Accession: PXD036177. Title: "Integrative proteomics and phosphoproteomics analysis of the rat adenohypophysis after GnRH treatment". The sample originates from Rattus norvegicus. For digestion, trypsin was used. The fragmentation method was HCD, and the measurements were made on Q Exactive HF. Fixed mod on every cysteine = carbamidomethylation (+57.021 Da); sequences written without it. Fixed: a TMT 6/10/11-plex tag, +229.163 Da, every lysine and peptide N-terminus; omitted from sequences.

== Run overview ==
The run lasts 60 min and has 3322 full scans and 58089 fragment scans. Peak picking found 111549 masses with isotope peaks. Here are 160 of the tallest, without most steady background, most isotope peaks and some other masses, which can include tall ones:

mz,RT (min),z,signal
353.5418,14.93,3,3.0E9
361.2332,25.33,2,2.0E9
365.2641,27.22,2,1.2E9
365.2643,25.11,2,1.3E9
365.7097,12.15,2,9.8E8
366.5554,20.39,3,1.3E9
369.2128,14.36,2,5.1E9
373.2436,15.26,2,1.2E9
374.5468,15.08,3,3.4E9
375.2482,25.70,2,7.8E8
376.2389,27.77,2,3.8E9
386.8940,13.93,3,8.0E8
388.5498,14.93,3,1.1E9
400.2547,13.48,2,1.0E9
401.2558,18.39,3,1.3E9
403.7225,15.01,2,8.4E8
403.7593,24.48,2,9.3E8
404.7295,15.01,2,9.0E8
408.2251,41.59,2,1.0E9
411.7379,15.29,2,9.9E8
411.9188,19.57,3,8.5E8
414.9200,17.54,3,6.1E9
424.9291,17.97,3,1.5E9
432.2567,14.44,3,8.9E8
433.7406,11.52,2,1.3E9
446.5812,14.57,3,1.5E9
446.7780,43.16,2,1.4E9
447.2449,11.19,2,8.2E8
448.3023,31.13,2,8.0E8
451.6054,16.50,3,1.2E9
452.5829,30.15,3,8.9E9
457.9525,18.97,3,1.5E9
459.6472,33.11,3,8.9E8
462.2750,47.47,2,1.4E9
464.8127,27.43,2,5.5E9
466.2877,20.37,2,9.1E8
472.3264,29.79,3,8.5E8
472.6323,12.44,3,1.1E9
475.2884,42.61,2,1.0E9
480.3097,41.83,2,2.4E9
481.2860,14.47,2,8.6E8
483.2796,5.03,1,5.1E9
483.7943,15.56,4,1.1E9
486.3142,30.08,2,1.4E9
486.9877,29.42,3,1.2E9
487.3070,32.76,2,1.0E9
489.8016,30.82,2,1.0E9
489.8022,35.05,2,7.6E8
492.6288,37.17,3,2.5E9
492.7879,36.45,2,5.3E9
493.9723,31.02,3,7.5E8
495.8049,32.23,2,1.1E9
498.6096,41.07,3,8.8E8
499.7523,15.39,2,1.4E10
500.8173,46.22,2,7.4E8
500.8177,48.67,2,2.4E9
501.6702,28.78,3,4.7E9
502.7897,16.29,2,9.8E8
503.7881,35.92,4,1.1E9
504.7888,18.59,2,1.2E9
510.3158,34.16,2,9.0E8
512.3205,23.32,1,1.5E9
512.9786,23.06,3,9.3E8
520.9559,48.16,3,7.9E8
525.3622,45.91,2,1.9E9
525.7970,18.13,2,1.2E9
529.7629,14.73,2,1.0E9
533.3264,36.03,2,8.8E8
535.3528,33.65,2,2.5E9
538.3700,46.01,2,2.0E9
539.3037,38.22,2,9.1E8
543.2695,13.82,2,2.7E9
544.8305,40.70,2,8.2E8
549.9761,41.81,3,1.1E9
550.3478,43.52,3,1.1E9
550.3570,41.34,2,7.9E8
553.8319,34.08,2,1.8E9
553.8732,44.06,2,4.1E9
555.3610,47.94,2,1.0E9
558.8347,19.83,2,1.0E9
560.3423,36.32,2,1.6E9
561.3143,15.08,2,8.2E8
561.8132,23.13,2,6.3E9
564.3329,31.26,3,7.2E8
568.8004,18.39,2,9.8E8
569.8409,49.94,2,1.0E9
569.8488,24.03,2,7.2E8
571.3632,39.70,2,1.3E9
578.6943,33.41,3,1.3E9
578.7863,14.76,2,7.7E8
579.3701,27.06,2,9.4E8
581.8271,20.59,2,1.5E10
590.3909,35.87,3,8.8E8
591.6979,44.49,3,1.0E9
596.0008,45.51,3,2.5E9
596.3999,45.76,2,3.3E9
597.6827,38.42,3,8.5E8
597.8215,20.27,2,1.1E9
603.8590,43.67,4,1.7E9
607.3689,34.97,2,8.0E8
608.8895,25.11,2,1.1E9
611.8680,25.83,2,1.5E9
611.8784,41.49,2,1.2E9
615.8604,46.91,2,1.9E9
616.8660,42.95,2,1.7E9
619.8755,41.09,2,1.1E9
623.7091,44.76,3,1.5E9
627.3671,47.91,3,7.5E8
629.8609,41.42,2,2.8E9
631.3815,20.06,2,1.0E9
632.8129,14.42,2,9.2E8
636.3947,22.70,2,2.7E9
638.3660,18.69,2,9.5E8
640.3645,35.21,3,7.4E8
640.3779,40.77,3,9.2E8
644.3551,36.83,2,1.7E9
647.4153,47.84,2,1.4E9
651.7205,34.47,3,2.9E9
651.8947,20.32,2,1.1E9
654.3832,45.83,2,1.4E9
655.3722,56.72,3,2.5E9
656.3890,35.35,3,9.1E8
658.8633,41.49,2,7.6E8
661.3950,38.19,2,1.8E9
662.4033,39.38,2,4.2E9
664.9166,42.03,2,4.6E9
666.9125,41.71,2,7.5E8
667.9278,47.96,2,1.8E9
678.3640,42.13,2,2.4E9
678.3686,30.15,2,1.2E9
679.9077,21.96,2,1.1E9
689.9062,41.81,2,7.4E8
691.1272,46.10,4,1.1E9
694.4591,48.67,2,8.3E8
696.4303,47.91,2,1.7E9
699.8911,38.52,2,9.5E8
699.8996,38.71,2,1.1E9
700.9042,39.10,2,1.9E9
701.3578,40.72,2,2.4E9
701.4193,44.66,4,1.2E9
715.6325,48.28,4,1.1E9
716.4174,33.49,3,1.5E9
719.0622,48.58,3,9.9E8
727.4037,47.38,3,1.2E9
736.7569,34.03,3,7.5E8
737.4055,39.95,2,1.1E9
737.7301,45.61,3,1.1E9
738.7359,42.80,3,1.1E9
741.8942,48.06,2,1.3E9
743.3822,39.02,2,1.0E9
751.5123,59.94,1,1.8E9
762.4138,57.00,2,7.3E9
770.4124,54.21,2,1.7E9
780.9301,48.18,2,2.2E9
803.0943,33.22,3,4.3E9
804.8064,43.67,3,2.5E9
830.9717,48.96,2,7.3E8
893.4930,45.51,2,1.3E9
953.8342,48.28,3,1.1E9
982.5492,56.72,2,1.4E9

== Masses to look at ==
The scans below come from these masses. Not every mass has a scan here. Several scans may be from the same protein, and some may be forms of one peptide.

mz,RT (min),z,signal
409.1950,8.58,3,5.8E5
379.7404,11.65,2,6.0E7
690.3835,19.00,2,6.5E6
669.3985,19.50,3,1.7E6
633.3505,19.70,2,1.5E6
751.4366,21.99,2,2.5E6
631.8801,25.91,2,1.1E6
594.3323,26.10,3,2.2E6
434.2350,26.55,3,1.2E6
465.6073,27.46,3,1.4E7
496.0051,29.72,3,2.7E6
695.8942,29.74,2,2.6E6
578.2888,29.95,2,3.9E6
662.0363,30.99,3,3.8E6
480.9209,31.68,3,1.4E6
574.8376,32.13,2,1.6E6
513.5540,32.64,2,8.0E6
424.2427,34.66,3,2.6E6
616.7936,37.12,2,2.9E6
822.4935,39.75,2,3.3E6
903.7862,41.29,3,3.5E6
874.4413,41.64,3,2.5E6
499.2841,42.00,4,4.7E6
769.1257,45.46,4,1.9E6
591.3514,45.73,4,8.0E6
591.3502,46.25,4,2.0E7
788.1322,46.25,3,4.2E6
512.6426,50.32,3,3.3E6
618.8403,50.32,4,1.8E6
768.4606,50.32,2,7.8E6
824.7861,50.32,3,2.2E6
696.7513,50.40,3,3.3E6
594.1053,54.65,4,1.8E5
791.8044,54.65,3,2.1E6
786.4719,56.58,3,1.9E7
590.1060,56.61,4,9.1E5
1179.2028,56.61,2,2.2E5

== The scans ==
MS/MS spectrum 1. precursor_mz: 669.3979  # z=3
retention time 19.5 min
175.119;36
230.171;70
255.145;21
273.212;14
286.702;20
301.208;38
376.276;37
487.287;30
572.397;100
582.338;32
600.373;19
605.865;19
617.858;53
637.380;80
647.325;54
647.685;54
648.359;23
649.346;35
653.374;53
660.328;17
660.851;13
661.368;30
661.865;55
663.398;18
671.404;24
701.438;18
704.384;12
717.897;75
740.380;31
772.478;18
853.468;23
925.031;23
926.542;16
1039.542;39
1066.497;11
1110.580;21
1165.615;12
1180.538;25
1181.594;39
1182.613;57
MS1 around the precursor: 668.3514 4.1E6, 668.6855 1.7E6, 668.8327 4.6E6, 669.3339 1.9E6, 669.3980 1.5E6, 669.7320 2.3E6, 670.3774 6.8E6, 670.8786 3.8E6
Explained peaks: 230.171: cleaved tag, 286.702: y_3^2+, 376.276: y_1, 572.397: y_3, 582.338: b_7^2+, 617.858: b_8^2+, 653.374: b_9^2+, 663.398: precursor-H2O^3+, 701.438: y_4, 717.897: b_10^2+, 772.478: y_5
Leading candidate: KETTSGTAAEPVK (0.90)
Protein: Cyclin-dependent kinase 12 (Cdk12, Q3MJK5)

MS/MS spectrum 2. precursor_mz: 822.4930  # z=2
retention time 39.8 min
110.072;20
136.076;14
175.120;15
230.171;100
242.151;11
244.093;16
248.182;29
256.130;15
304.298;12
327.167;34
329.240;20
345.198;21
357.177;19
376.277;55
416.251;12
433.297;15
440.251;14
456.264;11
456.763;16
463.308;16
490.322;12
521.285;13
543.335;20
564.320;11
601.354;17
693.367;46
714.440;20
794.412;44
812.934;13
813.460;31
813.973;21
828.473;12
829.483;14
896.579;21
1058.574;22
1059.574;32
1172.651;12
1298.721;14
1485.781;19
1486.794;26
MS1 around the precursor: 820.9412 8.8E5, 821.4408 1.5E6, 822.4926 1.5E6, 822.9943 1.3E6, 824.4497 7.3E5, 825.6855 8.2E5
Explained peaks: 230.171: cleaved tag, 329.240: b_1, 376.277: y_1, 543.335: b_3, 813.973: precursor-NH3^2+, 1298.721: y_10-NH3
Leading candidate: VVDNEGALQLK (0.90)
Protein: WD repeat domain 13 (Wdr13, G3V6Q3)

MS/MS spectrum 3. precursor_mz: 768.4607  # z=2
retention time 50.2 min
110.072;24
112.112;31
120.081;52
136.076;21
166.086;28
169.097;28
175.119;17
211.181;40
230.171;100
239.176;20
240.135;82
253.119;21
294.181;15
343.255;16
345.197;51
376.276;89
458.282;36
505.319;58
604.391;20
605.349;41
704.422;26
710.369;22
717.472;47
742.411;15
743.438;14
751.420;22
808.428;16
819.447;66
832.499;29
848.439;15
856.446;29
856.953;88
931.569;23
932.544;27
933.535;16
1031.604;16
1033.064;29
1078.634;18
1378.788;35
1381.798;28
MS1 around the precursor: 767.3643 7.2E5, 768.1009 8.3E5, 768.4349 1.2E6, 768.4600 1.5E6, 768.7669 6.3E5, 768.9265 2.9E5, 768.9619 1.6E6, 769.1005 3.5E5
Explained peaks: 120.081: immonium F, 230.171: cleaved tag, 345.197: b_1, 376.276: y_1, 458.282: b_2, 505.319: y_2, 604.391: y_3, 605.349: b_3, 704.422: b_4, 717.472: y_4, 819.447: b_5, 832.499: y_5, 931.569: y_6, 1031.604: b_7, 1078.634: y_7
Leading candidate: DLFVDLVEK (0.99)
Protein: Fibroblast growth factor (Acidic) intracellular binding protein, isoform CRA_d (Fibp, A6HZ60)

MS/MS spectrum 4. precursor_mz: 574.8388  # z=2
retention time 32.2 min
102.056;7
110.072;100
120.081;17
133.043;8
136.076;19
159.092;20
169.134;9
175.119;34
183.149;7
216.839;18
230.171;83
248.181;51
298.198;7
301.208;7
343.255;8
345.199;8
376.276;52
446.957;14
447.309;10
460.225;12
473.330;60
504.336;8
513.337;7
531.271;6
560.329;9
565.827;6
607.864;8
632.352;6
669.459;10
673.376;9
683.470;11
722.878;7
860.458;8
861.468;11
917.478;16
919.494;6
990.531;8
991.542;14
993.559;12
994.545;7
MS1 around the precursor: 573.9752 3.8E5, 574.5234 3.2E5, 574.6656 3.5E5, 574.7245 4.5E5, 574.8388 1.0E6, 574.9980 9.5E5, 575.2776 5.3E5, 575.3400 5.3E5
Explained peaks: 133.043: immonium C(cam), 175.119: y_1, 230.171: cleaved tag, 565.827: precursor-H2O^2+, 861.468: b_6
Leading candidate: SLVCTALR (0.70); or LCSSLAIR (0.05); or anything else (0.25)
More than one sequence is compatible with the scan.
Protein: Fibroblast growth factor (Acidic) intracellular binding protein, isoform CRA_d (Fibp, A6HZ60), if the peptide is right

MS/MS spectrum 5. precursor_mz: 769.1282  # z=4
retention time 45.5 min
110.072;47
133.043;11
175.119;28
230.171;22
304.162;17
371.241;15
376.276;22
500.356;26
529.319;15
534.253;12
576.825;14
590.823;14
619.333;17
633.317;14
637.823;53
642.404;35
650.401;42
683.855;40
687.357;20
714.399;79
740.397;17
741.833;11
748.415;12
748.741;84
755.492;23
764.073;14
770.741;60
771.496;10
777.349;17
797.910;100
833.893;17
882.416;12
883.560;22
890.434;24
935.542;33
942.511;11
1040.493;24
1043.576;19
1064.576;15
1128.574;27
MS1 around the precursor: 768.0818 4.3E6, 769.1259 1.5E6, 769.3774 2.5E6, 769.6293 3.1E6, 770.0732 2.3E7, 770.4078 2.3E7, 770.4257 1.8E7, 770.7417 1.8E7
Explained peaks: 133.043: immonium C(cam), 175.119: y_1, 230.171: cleaved tag, 304.162: y_2, 741.833: y_10^2+, 777.349: y_11^2+, 833.893: y_12^2+, 882.416: b_5, 890.434: y_13^2+
Leading candidate: TYSWDNAQVILAGNKCDMEDER (0.90)
Protein: Ras-related protein Rab-3C (Rab3c, P62824)

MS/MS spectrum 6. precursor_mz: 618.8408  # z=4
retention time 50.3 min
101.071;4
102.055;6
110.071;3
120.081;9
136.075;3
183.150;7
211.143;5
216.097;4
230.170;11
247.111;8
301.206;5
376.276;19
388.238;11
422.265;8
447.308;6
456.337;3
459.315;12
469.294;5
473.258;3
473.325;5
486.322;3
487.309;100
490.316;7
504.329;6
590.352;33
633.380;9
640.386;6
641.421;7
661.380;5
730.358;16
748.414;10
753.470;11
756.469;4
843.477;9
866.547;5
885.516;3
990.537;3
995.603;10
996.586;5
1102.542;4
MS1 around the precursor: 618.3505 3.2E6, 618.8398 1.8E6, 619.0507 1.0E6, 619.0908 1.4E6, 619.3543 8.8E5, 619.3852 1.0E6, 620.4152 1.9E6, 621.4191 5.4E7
Explained peaks: 101.071: immonium Q, 102.055: immonium E, 230.170: cleaved tag, 376.276: y_1, 388.238: a_2, 490.316: y_2, 730.358: b_5, 748.414: y_4
Leading candidate: GEAQDLLSQIAQLQEENK (0.60); or anything else (0.40)
Protein: RILP-like protein 1 (Rilpl1, D3ZUQ0), if the peptide is right

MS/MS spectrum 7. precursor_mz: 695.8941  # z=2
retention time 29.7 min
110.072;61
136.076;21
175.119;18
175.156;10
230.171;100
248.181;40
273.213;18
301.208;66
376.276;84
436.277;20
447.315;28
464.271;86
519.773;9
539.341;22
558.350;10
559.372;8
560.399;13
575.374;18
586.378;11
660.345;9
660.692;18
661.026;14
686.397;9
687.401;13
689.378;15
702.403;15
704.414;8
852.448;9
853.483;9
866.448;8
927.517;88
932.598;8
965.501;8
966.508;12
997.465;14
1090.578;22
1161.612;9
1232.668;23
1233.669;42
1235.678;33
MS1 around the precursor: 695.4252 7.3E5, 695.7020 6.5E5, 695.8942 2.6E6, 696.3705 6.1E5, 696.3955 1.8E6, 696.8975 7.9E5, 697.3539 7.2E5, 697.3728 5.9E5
Explained peaks: 136.076: immonium Y, 230.171: cleaved tag, 273.213: a_1, 301.208: b_1, 376.276: y_1, 436.277: a_2, 464.271: b_2, 539.341: y_2, 689.378: b_4, 702.403: y_3, 852.448: b_5, 927.517: y_5, 1090.578: y_6
Leading candidate: AYPQYYK (0.99)
Protein: hyaluronoglucosaminidase (Cemip2, A0A0G2JZA7)

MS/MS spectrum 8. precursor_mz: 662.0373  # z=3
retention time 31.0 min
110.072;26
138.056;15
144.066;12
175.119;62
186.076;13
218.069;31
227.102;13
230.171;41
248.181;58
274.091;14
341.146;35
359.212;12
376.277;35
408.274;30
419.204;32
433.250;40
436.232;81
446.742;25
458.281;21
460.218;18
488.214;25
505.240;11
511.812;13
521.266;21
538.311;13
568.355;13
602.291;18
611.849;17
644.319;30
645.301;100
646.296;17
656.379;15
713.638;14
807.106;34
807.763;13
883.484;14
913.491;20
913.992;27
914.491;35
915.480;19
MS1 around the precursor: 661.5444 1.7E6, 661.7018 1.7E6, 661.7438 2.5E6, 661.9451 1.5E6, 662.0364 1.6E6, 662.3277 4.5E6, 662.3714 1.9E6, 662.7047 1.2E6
Explained peaks: 175.119: y_1, 230.171: cleaved tag
Leading candidate: GEGAFRLQPREPELR (0.25); or LKDCPSGEDFK as its M+1 isotope (0.20); or anything else (0.55)
More than one sequence is compatible with the scan.

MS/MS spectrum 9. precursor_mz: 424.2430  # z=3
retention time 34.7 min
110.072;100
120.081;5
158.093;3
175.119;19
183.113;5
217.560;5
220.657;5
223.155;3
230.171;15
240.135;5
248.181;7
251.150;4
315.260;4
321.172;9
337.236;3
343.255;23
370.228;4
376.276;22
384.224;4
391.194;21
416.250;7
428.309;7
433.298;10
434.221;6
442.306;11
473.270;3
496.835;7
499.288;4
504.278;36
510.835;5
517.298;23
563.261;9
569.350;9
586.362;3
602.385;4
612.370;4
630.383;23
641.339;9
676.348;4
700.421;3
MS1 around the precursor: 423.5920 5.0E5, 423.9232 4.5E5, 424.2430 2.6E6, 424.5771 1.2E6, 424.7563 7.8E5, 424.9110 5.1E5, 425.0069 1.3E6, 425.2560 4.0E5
Explained peaks: 110.072: immonium H, 158.093: y_1-NH3, 175.119: y_1, 223.155: LH-CO internal, 230.171: cleaved tag, 251.150: LH internal, 321.172: y_5^2+, 384.224: b_4^2+, 391.194: y_3, 416.250: b_1, 499.288: b_2-H2O, 504.278: y_4, 517.298: b_2, 602.385: a_3, 612.370: b_3-H2O, 630.383: b_3, 641.339: y_5
Leading candidate: WTLHLSER (0.99)
Protein: Alpha/beta hydrolase domain-containing protein 17B (Abhd17b, Q6AY17)

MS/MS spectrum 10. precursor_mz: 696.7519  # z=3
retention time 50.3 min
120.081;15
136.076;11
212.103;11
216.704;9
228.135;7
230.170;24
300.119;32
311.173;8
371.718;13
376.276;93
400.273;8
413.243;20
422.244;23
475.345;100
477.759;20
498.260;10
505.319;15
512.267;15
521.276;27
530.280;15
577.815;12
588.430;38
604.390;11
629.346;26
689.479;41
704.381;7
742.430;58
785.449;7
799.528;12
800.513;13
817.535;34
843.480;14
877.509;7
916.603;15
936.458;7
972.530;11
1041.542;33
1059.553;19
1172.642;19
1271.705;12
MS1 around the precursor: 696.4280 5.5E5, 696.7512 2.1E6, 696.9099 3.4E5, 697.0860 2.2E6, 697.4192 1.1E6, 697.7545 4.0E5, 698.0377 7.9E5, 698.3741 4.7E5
Explained peaks: 228.135: VQ internal, 230.170: cleaved tag, 376.276: y_1, 475.345: y_2, 588.430: y_3, 629.346: b_5, 689.479: y_4, 742.430: b_6, 799.528: y_5-H2O, 800.513: y_5-NH3, 817.535: y_5, 843.480: b_7, 916.603: y_6, 972.530: b_8, 1041.542: b_9-H2O, 1059.553: b_9, 1172.642: b_10, 1271.705: b_11
Leading candidate: SSGPALTESLVQTLVK (0.99)
Protein: Cyclin-dependent kinase 12 (Cdk12, Q3MJK5)

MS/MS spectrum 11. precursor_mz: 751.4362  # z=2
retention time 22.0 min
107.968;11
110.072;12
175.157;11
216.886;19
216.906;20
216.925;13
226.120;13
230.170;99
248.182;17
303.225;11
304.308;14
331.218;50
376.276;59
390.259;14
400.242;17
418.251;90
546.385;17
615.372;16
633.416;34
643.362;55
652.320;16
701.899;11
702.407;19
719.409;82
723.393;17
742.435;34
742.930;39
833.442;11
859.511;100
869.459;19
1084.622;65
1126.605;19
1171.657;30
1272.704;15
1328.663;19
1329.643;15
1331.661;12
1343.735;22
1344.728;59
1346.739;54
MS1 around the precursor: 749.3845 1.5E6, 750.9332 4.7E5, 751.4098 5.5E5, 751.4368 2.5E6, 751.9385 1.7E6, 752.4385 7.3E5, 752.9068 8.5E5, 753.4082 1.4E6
Explained peaks: 226.120: PQ internal, 230.170: cleaved tag, 303.225: a_1, 331.218: b_1, 376.276: y_1, 390.259: a_2, 400.242: b_2-H2O, 418.251: b_2, 546.385: y_3, 615.372: a_4, 633.416: y_4, 643.362: b_4, 723.393: b_5-NH3, 742.435: precursor-H2O^2+, 742.930: precursor-NH3^2+, 859.511: y_6, 869.459: b_6, 1084.622: y_8, 1126.605: b_9, 1171.657: y_9
Leading candidate: TSPQPESGIK (0.99)
Protein: RILP-like protein 1 (Rilpl1, D3ZUQ0)

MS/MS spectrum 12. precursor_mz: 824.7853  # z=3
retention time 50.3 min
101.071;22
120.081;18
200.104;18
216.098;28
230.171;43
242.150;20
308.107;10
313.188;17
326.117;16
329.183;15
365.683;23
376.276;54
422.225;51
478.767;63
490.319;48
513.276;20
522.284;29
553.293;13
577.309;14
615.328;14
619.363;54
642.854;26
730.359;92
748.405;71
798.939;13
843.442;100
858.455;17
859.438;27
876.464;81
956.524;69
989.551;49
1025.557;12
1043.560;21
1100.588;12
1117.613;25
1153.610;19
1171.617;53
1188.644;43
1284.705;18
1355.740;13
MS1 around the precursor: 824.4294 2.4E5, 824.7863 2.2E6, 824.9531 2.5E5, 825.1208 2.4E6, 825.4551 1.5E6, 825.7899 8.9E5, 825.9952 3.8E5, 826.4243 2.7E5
Explained peaks: 101.071: immonium Q, 200.104: AQ internal, 216.098: SQ internal, 230.171: cleaved tag, 242.150: QI internal, 313.188: QIA internal, 329.183: LSQ internal, 376.276: y_1, 490.319: y_2, 615.328: b_4, 619.363: y_3, 642.854: y_9-NH3^2+, 730.359: b_5, 748.405: y_4, 843.442: b_6, 858.455: y_5-H2O, 859.438: y_5-NH3, 876.464: y_5, 956.524: b_7, 989.551: y_6, 1025.557: b_8-H2O, 1043.560: b_8, 1100.588: y_7-NH3, 1117.613: y_7, 1153.610: b_9-H2O, 1171.617: b_9, 1188.644: y_8, 1284.705: b_10, 1355.740: b_11
Leading candidate: GEAQDLLSQIAQLQEENK (0.99)
Protein: RILP-like protein 1 (Rilpl1, D3ZUQ0)

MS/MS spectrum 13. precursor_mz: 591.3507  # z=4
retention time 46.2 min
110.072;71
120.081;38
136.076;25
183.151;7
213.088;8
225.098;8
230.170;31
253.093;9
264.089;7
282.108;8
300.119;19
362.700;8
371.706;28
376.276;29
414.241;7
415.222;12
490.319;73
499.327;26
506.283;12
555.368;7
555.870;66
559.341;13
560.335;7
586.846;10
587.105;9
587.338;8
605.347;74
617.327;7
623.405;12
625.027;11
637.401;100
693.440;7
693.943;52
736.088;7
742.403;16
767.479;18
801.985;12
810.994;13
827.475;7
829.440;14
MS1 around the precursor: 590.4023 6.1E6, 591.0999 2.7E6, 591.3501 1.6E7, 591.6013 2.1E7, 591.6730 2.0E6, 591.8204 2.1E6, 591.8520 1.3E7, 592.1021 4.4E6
Explained peaks: 110.072: immonium H, 120.081: immonium F, 136.076: immonium Y, 225.098: SH internal, 230.170: cleaved tag, 253.093: HN(deam) internal, 371.706: y_4^2+, 376.276: y_1, 415.222: y_5^2+, 490.319: y_2, 499.327: b_5^2+, 555.870: b_6^2+, 586.846: precursor-H2O^4+, 587.338: y_3-H2O, 605.347: y_3, 625.027: b_12^3+, 637.401: b_7^2+, 693.943: b_8^2+, 742.403: y_4, 767.479: b_9^2+, 801.985: b_10-H2O^2+, 810.994: b_10^2+, 829.440: y_5
Leading candidate: EKPLALYIFSHN(deam)NK (0.99)
Protein: Aldehyde dehydrogenase family 3 member A2 (Aldh3a2, P30839)

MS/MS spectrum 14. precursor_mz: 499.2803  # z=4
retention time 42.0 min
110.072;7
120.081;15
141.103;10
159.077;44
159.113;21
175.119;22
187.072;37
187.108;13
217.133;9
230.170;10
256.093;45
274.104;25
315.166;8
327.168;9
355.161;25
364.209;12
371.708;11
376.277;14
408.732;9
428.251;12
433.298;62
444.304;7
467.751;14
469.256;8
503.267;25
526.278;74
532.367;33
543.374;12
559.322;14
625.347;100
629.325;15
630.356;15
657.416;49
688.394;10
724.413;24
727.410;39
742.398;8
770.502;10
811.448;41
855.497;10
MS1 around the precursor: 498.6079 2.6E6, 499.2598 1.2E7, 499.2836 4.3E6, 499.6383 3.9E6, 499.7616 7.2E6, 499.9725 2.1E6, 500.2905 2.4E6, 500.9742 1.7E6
Explained peaks: 110.072: immonium H, 120.081: immonium F, 230.170: cleaved tag, 315.166: b_3^2+, 371.708: b_4^2+, 376.277: y_1, 428.251: b_5^2+, 433.298: y_2, 532.367: y_3, 629.325: b_3, 855.497: b_5
Leading candidate: FDHILYTGNTAVGK (0.60); or anything else (0.40)
Protein: Aldehyde dehydrogenase family 3 member A2 (Aldh3a2, P30839), if the peptide is right

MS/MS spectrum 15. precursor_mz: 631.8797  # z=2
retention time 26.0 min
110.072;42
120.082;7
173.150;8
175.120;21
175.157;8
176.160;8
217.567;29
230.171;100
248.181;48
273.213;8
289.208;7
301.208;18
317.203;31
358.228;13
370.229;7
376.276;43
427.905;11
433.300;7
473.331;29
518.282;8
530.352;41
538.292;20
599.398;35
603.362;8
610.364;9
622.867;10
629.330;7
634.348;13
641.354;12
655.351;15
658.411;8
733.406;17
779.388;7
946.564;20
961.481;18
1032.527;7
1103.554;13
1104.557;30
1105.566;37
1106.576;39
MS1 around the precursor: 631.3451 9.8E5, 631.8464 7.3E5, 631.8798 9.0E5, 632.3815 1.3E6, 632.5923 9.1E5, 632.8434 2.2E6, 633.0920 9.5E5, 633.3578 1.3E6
Explained peaks: 230.171: cleaved tag, 289.208: a_1, 317.203: b_1, 376.276: y_1, 433.300: y_2, 530.352: y_3, 622.867: precursor-H2O^2+, 634.348: b_4, 733.406: b_5, 946.564: y_7
Leading candidate: SPGYVPGK (0.80); or anything else (0.20)
Protein: hyaluronoglucosaminidase (Cemip2, A0A0G2JZA7), if the peptide is right

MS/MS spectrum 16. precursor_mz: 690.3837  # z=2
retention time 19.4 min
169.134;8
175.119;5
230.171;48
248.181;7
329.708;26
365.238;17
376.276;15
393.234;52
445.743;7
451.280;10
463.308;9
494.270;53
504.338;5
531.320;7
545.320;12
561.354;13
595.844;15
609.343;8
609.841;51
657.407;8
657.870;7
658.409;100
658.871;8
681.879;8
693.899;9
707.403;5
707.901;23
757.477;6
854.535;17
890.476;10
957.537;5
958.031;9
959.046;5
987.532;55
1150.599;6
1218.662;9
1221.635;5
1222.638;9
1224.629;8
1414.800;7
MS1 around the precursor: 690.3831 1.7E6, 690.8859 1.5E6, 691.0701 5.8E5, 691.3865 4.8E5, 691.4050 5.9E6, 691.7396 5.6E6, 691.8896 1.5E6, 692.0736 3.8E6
Explained peaks: 230.171: cleaved tag, 365.238: a_1, 376.276: y_1, 393.234: b_1, 445.743: y_6^2+, 463.308: y_2, 494.270: y_7^2+, 890.476: y_6, 987.532: y_7
Leading candidate: YPPNSESK (0.98)
Protein: Aldehyde dehydrogenase family 3 member A2 (Aldh3a2, P30839)

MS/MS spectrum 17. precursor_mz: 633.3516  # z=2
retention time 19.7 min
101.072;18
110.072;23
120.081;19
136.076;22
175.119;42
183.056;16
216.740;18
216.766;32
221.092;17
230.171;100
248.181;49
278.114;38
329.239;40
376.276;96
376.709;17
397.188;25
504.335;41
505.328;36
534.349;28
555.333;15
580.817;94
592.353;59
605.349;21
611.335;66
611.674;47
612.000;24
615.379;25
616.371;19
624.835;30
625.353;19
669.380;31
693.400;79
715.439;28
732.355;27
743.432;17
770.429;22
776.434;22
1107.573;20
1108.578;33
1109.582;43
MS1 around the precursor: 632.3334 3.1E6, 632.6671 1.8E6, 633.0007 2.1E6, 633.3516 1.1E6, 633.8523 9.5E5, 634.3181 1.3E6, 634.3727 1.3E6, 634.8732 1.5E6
Explained peaks: 230.171: cleaved tag, 376.276: y_1, 534.349: y_3, 624.835: precursor-NH3^2+, 732.355: b_4
Leading candidate: NCLDTGK (0.80); or anything else (0.20)
Protein: Cyclin-dependent kinase 12 (Cdk12, Q3MJK5), if the peptide is right

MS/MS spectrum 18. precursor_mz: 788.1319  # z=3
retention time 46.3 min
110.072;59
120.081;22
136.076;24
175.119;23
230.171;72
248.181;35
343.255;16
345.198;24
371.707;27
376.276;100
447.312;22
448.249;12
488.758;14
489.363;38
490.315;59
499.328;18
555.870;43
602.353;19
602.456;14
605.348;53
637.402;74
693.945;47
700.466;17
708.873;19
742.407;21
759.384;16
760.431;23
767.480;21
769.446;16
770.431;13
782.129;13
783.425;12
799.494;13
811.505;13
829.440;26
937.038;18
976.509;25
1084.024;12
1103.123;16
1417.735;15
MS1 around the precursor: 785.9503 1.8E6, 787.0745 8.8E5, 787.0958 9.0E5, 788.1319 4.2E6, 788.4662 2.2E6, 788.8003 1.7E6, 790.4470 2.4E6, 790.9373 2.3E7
The same neutral mass as scan 13, at another charge and at about the same time. The peaks in common include that scan's b_7^2+, b_8^2+, b_9^2+, y_1, y_3, y_4, y_4^2+ and y_5.
Explained peaks: 110.072: immonium H, 120.081: immonium F, 136.076: immonium Y, 230.171: cleaved tag, 371.707: y_4^2+, 376.276: y_1, 488.758: y_6^2+, 499.328: b_5^2+, 555.870: b_6^2+, 605.348: y_3, 637.402: b_7^2+, 693.945: b_8^2+, 742.407: y_4, 767.480: b_9^2+, 782.129: precursor-H2O^3+, 829.440: y_5, 937.038: b_12^2+, 976.509: y_6
Leading candidate: EKPLALYIFSHN(deam)NK (0.98)
Protein: Aldehyde dehydrogenase family 3 member A2 (Aldh3a2, P30839)

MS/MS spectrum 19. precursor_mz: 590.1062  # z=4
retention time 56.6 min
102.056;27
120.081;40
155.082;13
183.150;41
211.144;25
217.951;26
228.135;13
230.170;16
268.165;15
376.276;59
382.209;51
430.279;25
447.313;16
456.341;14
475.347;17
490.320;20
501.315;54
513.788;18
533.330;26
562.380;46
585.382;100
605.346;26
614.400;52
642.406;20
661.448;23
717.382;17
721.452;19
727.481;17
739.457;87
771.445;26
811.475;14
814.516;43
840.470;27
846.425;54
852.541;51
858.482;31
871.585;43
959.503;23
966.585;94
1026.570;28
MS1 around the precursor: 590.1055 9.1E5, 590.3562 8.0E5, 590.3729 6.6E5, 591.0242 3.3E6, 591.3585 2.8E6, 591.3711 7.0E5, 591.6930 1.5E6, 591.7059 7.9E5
Explained peaks: 102.056: immonium E, 120.081: immonium F, 230.170: cleaved tag, 268.165: GPI internal, 376.276: y_1, 475.347: y_2, 562.380: y_3, 661.448: y_4, 717.382: b_4, 846.425: b_5, 871.585: y_6, 959.503: b_6
Leading candidate: VMQEEIFGPILPIVSVK (0.99)
Protein: Aldehyde dehydrogenase family 3 member A2 (Aldh3a2, P30839)

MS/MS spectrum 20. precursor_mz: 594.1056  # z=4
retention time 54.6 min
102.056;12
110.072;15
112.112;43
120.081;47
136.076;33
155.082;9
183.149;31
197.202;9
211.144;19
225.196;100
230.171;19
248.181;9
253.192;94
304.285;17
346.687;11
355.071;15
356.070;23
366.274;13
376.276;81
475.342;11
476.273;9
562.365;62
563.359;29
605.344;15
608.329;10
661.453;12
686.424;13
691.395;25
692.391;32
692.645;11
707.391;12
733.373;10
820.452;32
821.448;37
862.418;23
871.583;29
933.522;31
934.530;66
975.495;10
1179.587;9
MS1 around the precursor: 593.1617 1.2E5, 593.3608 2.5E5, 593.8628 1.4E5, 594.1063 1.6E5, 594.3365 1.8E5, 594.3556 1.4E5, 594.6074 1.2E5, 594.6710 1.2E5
Against scan 19, the neutral mass is about 16.00 Da heavier. The peaks in common include that scan's y_1, y_2, y_4 and y_6. Shifted by that mass: scan 19's b_4 to 733.373, b_5 to 862.418, b_6 to 975.495.
Explained peaks: 102.056: immonium E, 120.081: immonium F, 230.171: cleaved tag, 376.276: y_1, 475.342: y_2, 476.273: b_2, 661.453: y_4, 733.373: b_4, 862.418: b_5, 871.583: y_6, 975.495: b_6, 1179.587: b_8
Leading candidate: VM(ox)QEEIFGPILPIVSVK (0.99)
Protein: Aldehyde dehydrogenase family 3 member A2 (Aldh3a2, P30839)

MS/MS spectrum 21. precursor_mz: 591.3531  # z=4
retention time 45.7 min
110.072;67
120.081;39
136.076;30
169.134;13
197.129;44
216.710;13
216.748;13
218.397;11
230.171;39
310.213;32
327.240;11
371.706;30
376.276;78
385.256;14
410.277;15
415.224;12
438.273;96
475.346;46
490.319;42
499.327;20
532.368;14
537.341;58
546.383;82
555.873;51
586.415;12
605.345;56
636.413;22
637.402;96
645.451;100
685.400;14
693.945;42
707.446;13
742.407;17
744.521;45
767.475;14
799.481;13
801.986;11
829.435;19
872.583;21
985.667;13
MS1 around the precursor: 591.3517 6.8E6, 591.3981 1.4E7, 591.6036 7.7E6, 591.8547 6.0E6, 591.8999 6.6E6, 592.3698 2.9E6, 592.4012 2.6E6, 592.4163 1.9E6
The same neutral mass as scan 18, at another charge. Shared peaks include scan 18's b_7^2+, b_8^2+, b_9^2+, y_1, y_3, y_4, y_4^2+ and y_5.
Explained peaks: 110.072: immonium H, 120.081: immonium F, 136.076: immonium Y, 230.171: cleaved tag, 371.706: y_4^2+, 376.276: y_1, 415.224: y_5^2+, 490.319: y_2, 499.327: b_5^2+, 555.873: b_6^2+, 605.345: y_3, 637.402: b_7^2+, 693.945: b_8^2+, 742.407: y_4, 767.475: b_9^2+, 801.986: b_10-H2O^2+, 829.435: y_5
Leading candidate: EKPLALYIFSHN(deam)NK (0.98)
Protein: Aldehyde dehydrogenase family 3 member A2 (Aldh3a2, P30839)

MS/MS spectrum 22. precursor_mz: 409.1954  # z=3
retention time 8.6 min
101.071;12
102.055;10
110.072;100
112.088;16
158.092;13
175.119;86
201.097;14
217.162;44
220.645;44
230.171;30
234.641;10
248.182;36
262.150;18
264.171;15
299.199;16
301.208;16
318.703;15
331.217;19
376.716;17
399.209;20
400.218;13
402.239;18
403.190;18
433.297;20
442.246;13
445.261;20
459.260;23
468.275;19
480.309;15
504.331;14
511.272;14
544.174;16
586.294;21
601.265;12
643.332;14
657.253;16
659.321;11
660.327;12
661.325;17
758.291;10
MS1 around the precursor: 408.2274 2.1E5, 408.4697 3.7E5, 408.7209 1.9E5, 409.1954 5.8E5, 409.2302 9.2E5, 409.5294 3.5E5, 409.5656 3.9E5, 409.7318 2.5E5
Explained peaks: -
Leading candidate: no confident match

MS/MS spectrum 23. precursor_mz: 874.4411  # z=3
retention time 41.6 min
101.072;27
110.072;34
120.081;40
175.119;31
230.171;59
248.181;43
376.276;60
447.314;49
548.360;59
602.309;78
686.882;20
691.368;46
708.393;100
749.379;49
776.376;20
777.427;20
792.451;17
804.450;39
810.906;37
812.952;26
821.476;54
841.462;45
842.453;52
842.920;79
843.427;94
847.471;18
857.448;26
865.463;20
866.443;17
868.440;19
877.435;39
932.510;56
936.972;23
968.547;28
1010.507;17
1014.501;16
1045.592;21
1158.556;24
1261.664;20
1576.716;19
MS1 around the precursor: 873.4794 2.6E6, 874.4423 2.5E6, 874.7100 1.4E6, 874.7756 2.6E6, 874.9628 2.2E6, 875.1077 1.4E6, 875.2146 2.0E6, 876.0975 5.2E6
Explained peaks: 101.072: immonium Q, 110.072: immonium H, 120.081: immonium F, 175.119: y_1, 230.171: cleaved tag, 602.309: y_5, 691.368: b_4, 749.379: y_6, 804.450: b_5, 868.440: precursor-H2O^3+, 877.435: y_7, 932.510: b_6, 936.972: b_15^2+, 1010.507: b_16^2+, 1014.501: y_8, 1045.592: b_7, 1158.556: y_10, 1261.664: b_9, 1576.716: y_14
Leading candidate: SICTLQITDTTGSHQFPAMQR (0.99)
Protein: DIRAS family GTPase 2 (Diras2, A0A8I5ZKR8)

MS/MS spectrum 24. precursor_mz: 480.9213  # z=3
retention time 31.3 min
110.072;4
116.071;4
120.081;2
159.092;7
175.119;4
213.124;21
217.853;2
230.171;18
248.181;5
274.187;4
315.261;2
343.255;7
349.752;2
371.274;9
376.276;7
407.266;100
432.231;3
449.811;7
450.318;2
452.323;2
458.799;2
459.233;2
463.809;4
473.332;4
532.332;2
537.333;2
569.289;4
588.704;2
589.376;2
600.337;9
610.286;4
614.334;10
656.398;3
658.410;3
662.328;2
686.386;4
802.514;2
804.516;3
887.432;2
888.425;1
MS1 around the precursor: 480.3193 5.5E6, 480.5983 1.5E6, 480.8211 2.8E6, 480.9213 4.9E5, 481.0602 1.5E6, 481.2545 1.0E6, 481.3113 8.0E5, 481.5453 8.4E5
Explained peaks: 110.072: immonium H, 159.092: immonium W, 175.119: y_1, 230.171: cleaved tag, 274.187: y_2, 432.231: b_2, 569.289: b_3, 686.386: y_6
Leading candidate: SDHWPLSDVR (0.90)
Protein: Fibroblast growth factor (Acidic) intracellular binding protein, isoform CRA_d (Fibp, A6HZ60)

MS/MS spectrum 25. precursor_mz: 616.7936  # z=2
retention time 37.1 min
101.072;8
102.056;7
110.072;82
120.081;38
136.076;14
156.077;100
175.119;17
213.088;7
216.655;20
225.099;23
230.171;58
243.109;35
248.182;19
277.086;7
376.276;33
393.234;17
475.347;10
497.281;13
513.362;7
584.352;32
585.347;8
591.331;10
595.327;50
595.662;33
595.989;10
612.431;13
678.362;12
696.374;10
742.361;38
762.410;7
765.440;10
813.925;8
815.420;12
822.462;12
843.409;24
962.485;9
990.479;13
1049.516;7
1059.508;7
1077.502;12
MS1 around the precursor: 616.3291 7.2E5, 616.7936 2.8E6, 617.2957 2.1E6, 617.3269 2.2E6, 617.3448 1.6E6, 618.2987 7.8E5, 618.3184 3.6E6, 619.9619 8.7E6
Explained peaks: 110.072: immonium H, 120.081: immonium F, 136.076: immonium Y, 156.077: y_1, 225.099: y_2-H2O, 230.171: cleaved tag, 243.109: y_2, 393.234: b_1, 742.361: b_4, 815.420: a_5, 843.409: b_5, 962.485: a_6, 990.479: b_6, 1049.516: a_7, 1059.508: b_7-H2O, 1077.502: b_7
Leading candidate: YSFDTFSH (0.98)
Protein: Aldehyde dehydrogenase family 3 member A2 (Aldh3a2, P30839)

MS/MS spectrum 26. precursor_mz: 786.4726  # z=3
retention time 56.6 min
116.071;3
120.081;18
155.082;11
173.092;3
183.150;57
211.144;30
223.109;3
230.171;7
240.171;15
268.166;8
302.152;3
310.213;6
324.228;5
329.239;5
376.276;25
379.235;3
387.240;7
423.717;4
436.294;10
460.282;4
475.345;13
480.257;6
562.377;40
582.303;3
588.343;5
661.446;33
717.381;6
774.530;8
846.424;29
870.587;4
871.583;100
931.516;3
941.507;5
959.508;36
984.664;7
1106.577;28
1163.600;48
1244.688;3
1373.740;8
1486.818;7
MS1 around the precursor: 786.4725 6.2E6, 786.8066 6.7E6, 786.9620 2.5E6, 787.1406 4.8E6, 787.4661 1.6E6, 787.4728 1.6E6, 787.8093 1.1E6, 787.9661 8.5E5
Same neutral mass as scan 19, at another charge and at about the same time. Shared peaks include scan 19's b_4, b_5, b_6, y_1, y_2, y_3, y_4 and y_6.
Explained peaks: 120.081: immonium F, 155.082: GP internal, 183.150: PI-CO internal, 211.144: PI internal, 230.171: cleaved tag, 268.166: GPI internal, 302.152: FGP internal, 310.213: PIV internal, 324.228: PIL internal, 329.239: b_1, 376.276: y_1, 436.294: y_6^2+, 460.282: b_2, 475.345: y_2, 562.377: y_3, 588.343: b_3, 661.446: y_4, 717.381: b_4, 774.530: y_5, 846.424: b_5, 871.583: y_6, 931.516: a_6, 941.507: b_6-H2O, 959.508: b_6, 984.664: y_7, 1106.577: b_7, 1163.600: b_8, 1373.740: b_10, 1486.818: b_11
Leading candidate: VMQEEIFGPILPIVSVK (0.99)
Protein: Aldehyde dehydrogenase family 3 member A2 (Aldh3a2, P30839)

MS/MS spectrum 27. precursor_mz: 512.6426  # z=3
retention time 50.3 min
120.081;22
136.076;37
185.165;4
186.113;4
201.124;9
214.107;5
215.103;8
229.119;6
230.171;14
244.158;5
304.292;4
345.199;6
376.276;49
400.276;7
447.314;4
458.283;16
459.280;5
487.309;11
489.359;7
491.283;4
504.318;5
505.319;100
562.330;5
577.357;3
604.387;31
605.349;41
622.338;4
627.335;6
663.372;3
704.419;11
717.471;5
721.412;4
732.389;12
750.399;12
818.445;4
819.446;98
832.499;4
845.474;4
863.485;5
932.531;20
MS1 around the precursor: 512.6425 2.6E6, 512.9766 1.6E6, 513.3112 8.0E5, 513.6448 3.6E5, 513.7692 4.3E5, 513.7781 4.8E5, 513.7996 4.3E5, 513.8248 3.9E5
Same neutral mass as scan 3, in a different charge state and at about the same time. Recurring here: that scan's b_3, b_4, b_5, y_1, y_2, y_3, y_4 and y_5.
Explained peaks: 120.081: immonium F, 201.124: DL-CO internal, 215.103: VD internal, 229.119: DL internal, 230.171: cleaved tag, 244.158: y_2-H2O^2+, 345.199: b_1, 376.276: y_1, 458.283: b_2, 487.309: y_2-H2O, 505.319: y_2, 577.357: a_3, 604.387: y_3, 605.349: b_3, 704.419: b_4, 717.471: y_4, 819.446: b_5, 832.499: y_5, 932.531: b_6
Leading candidate: DLFVDLVEK (0.99)
Protein: Fibroblast growth factor (Acidic) intracellular binding protein, isoform CRA_d (Fibp, A6HZ60)

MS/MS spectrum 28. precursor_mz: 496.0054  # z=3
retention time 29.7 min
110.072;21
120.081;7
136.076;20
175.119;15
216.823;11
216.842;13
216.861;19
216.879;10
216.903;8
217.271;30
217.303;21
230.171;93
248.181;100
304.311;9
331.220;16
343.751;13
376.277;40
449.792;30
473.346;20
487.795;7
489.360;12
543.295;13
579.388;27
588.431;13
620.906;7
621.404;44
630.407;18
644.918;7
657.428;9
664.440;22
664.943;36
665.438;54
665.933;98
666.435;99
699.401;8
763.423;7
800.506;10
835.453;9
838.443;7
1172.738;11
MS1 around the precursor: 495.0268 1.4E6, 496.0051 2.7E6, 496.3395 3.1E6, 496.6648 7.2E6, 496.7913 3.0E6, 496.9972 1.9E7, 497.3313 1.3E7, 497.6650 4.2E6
Explained peaks: 230.171: cleaved tag, 343.751: b_2^2+, 376.277: y_1, 449.792: b_4^2+, 489.360: y_2, 579.388: y_6^2+, 588.431: y_3, 800.506: y_5
Leading candidate: VKPDVIK (0.90)
Protein: RRP15-like protein (Rrp15, Q5M947)

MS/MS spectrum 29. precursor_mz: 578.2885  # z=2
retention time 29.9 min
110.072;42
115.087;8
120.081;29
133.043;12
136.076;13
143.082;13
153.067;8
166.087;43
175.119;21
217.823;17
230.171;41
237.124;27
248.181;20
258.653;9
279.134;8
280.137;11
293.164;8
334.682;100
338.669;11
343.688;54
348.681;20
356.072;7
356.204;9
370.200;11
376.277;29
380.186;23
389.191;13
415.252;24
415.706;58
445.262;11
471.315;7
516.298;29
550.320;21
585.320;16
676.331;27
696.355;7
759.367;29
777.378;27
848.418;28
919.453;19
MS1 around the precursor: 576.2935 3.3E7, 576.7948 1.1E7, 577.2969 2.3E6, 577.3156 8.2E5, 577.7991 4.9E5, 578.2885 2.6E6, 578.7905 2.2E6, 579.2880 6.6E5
Explained peaks: 120.081: immonium F, 133.043: immonium C(cam), 166.087: y_1, 230.171: cleaved tag, 237.124: y_2, 445.262: b_3, 516.298: b_4, 676.331: b_5, 759.367: b_6-H2O, 777.378: b_6, 848.418: b_7, 919.453: b_8
Leading candidate: SAGACTAAAF (0.99)
Protein: Cytosol aminopeptidase (Lap3, Q68FS4)

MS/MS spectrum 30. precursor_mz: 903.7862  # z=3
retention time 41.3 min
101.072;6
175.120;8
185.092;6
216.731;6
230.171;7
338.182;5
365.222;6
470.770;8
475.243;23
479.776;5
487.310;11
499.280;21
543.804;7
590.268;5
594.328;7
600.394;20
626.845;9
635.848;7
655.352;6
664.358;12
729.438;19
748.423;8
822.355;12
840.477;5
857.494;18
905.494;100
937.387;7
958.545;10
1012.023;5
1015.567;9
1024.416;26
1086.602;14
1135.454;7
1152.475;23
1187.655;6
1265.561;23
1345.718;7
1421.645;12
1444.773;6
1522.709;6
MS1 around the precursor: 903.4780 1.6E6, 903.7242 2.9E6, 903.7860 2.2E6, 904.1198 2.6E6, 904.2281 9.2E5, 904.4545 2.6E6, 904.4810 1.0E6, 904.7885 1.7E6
Explained peaks: 101.072: immonium Q, 175.120: y_1, 230.171: cleaved tag, 338.182: y_2, 475.243: y_3, 487.310: b_3, 590.268: y_4, 600.394: b_4, 729.438: b_5, 822.355: y_6, 840.477: b_6-NH3, 857.494: b_6, 937.387: y_7, 958.545: b_7, 1015.567: b_8, 1024.416: y_8, 1086.602: b_9, 1135.454: y_9-NH3, 1152.475: y_9, 1187.655: b_10, 1265.561: y_10, 1345.718: b_12, 1421.645: y_12, 1444.773: b_13, 1522.709: y_13
Leading candidate: SGILEQTGATTGVLQSDTMDHYR (0.99)
Protein: Fibroblast growth factor (Acidic) intracellular binding protein, isoform CRA_d (Fibp, A6HZ60)

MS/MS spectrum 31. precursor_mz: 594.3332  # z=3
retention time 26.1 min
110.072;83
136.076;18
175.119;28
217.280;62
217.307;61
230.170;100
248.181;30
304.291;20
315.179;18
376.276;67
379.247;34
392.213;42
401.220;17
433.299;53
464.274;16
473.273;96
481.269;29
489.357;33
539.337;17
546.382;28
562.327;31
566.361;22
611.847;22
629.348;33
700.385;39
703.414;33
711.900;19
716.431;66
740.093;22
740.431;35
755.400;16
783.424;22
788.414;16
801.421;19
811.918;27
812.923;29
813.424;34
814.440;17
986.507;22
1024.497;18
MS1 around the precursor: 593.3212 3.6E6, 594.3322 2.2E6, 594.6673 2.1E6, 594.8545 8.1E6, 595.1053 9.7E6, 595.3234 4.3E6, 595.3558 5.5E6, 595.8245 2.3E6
Explained peaks: 136.076: immonium Y, 175.119: y_1, 230.170: cleaved tag, 379.247: y_4^2+, 629.348: y_10^2+, 755.400: b_10^2+, 1024.497: b_8
Leading candidate: YMGTGGIDQKPR (0.25); or anything else (0.75)
Protein: hyaluronoglucosaminidase (Cemip2, A0A0G2JZA7), if the peptide is right

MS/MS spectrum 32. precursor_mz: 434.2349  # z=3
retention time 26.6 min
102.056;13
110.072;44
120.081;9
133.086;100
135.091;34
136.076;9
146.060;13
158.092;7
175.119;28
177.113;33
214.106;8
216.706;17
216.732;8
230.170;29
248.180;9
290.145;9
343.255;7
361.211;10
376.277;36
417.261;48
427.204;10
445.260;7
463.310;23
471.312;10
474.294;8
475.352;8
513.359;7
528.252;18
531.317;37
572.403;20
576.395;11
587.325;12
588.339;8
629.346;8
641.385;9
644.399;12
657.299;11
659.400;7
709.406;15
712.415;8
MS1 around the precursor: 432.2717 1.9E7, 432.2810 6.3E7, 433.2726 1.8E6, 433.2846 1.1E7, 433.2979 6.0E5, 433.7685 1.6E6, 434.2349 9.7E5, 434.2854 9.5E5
Explained peaks: 102.056: immonium E, 110.072: immonium H, 158.092: y_1-NH3, 175.119: y_1, 214.106: y_3^2+, 230.170: cleaved tag, 290.145: y_2, 361.211: b_1, 427.204: y_3, 474.294: b_2, 528.252: y_4, 531.317: b_3, 644.399: b_4, 657.299: y_5
Leading candidate: MLGLETHDR (0.99)
Protein: COP9 signalosome complex subunit 5 (Cops5, F7EUU4)

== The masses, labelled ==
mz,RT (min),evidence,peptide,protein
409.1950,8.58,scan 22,not assigned,-
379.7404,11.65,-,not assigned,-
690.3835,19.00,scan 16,YPPNSESK,Aldh3a2
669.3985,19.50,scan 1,KETTSGTAAEPVK,Cdk12
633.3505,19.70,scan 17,NCLDTGK (uncertain),"Cdk12, if the peptide is right"
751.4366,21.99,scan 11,TSPQPESGIK,Rilpl1
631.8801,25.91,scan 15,SPGYVPGK (uncertain),"Cemip2, if the peptide is right"
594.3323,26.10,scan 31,YMGTGGIDQKPR (only a guess),"Cemip2, if the peptide is right"
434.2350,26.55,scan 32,MLGLETHDR,Cops5
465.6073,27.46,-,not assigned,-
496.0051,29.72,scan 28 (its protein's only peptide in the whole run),VKPDVIK,Rrp15 (rests on one peptide)
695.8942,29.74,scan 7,AYPQYYK,Cemip2
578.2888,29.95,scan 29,SAGACTAAAF,Lap3
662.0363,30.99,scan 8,GEGAFRLQPREPELR (only a guess),-
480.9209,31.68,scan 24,SDHWPLSDVR,Fibp
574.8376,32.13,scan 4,SLVCTALR (uncertain),"Fibp, if the peptide is right"
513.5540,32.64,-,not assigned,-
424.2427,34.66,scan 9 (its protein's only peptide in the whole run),WTLHLSER,Abhd17b (rests on one peptide)
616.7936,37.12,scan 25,YSFDTFSH,Aldh3a2
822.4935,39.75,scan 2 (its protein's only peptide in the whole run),VVDNEGALQLK,Wdr13 (rests on one peptide)
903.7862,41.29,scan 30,SGILEQTGATTGVLQSDTMDHYR,Fibp
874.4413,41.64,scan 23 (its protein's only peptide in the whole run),SICTLQITDTTGSHQFPAMQR,Diras2 (rests on one peptide)
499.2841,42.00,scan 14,FDHILYTGNTAVGK (uncertain),"Aldh3a2, if the peptide is right"
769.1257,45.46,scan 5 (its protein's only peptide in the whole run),TYSWDNAQVILAGNKCDMEDER,Rab3c (rests on one peptide)
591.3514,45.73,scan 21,EKPLALYIFSHN(deam)NK,Aldh3a2
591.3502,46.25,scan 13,EKPLALYIFSHN(deam)NK,Aldh3a2
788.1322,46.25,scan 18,EKPLALYIFSHN(deam)NK,Aldh3a2
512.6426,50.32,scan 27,DLFVDLVEK,Fibp
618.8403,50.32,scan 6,GEAQDLLSQIAQLQEENK (uncertain),"Rilpl1, if the peptide is right"
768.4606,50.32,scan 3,DLFVDLVEK,Fibp
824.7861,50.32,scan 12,GEAQDLLSQIAQLQEENK,Rilpl1
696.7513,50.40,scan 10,SSGPALTESLVQTLVK,Cdk12
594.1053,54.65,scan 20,VM(ox)QEEIFGPILPIVSVK,Aldh3a2
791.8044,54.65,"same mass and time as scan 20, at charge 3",VM(ox)QEEIFGPILPIVSVK,Aldh3a2
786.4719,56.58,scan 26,VMQEEIFGPILPIVSVK,Aldh3a2
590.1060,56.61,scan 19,VMQEEIFGPILPIVSVK,Aldh3a2
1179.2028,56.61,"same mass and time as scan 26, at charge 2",VMQEEIFGPILPIVSVK,Aldh3a2

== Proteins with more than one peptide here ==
- Scans 1 and 10: 2 peptides of Cyclin-dependent kinase 12 (Cdk12, Q3MJK5). These scans cover residues 1064-1076 and 1353-1368 of its 1484 residues. Scan 17 may belong here too.
- Scans 3, 24, 27 and 30: 3 peptides of Fibroblast growth factor (Acidic) intracellular binding protein, isoform CRA_d (Fibp, A6HZ60). These scans cover residues 39-61, 301-309 and 316-325 of its 364 residues. Scan 4 may belong here too.
- Scans 11 and 12: 2 peptides of RILP-like protein 1 (Rilpl1, D3ZUQ0). These scans cover residues 114-131 and 348-357 of its 406 residues. Scan 6 may belong here too.
- Scans 13, 16, 18, 19, 20, 21, 25 and 26: 4 peptides of Aldehyde dehydrogenase family 3 member A2 (Aldh3a2, P30839). These scans cover residues 327-343, 356-369, 414-421 and 440-447 of its 484 residues. Scan 14 may belong here too.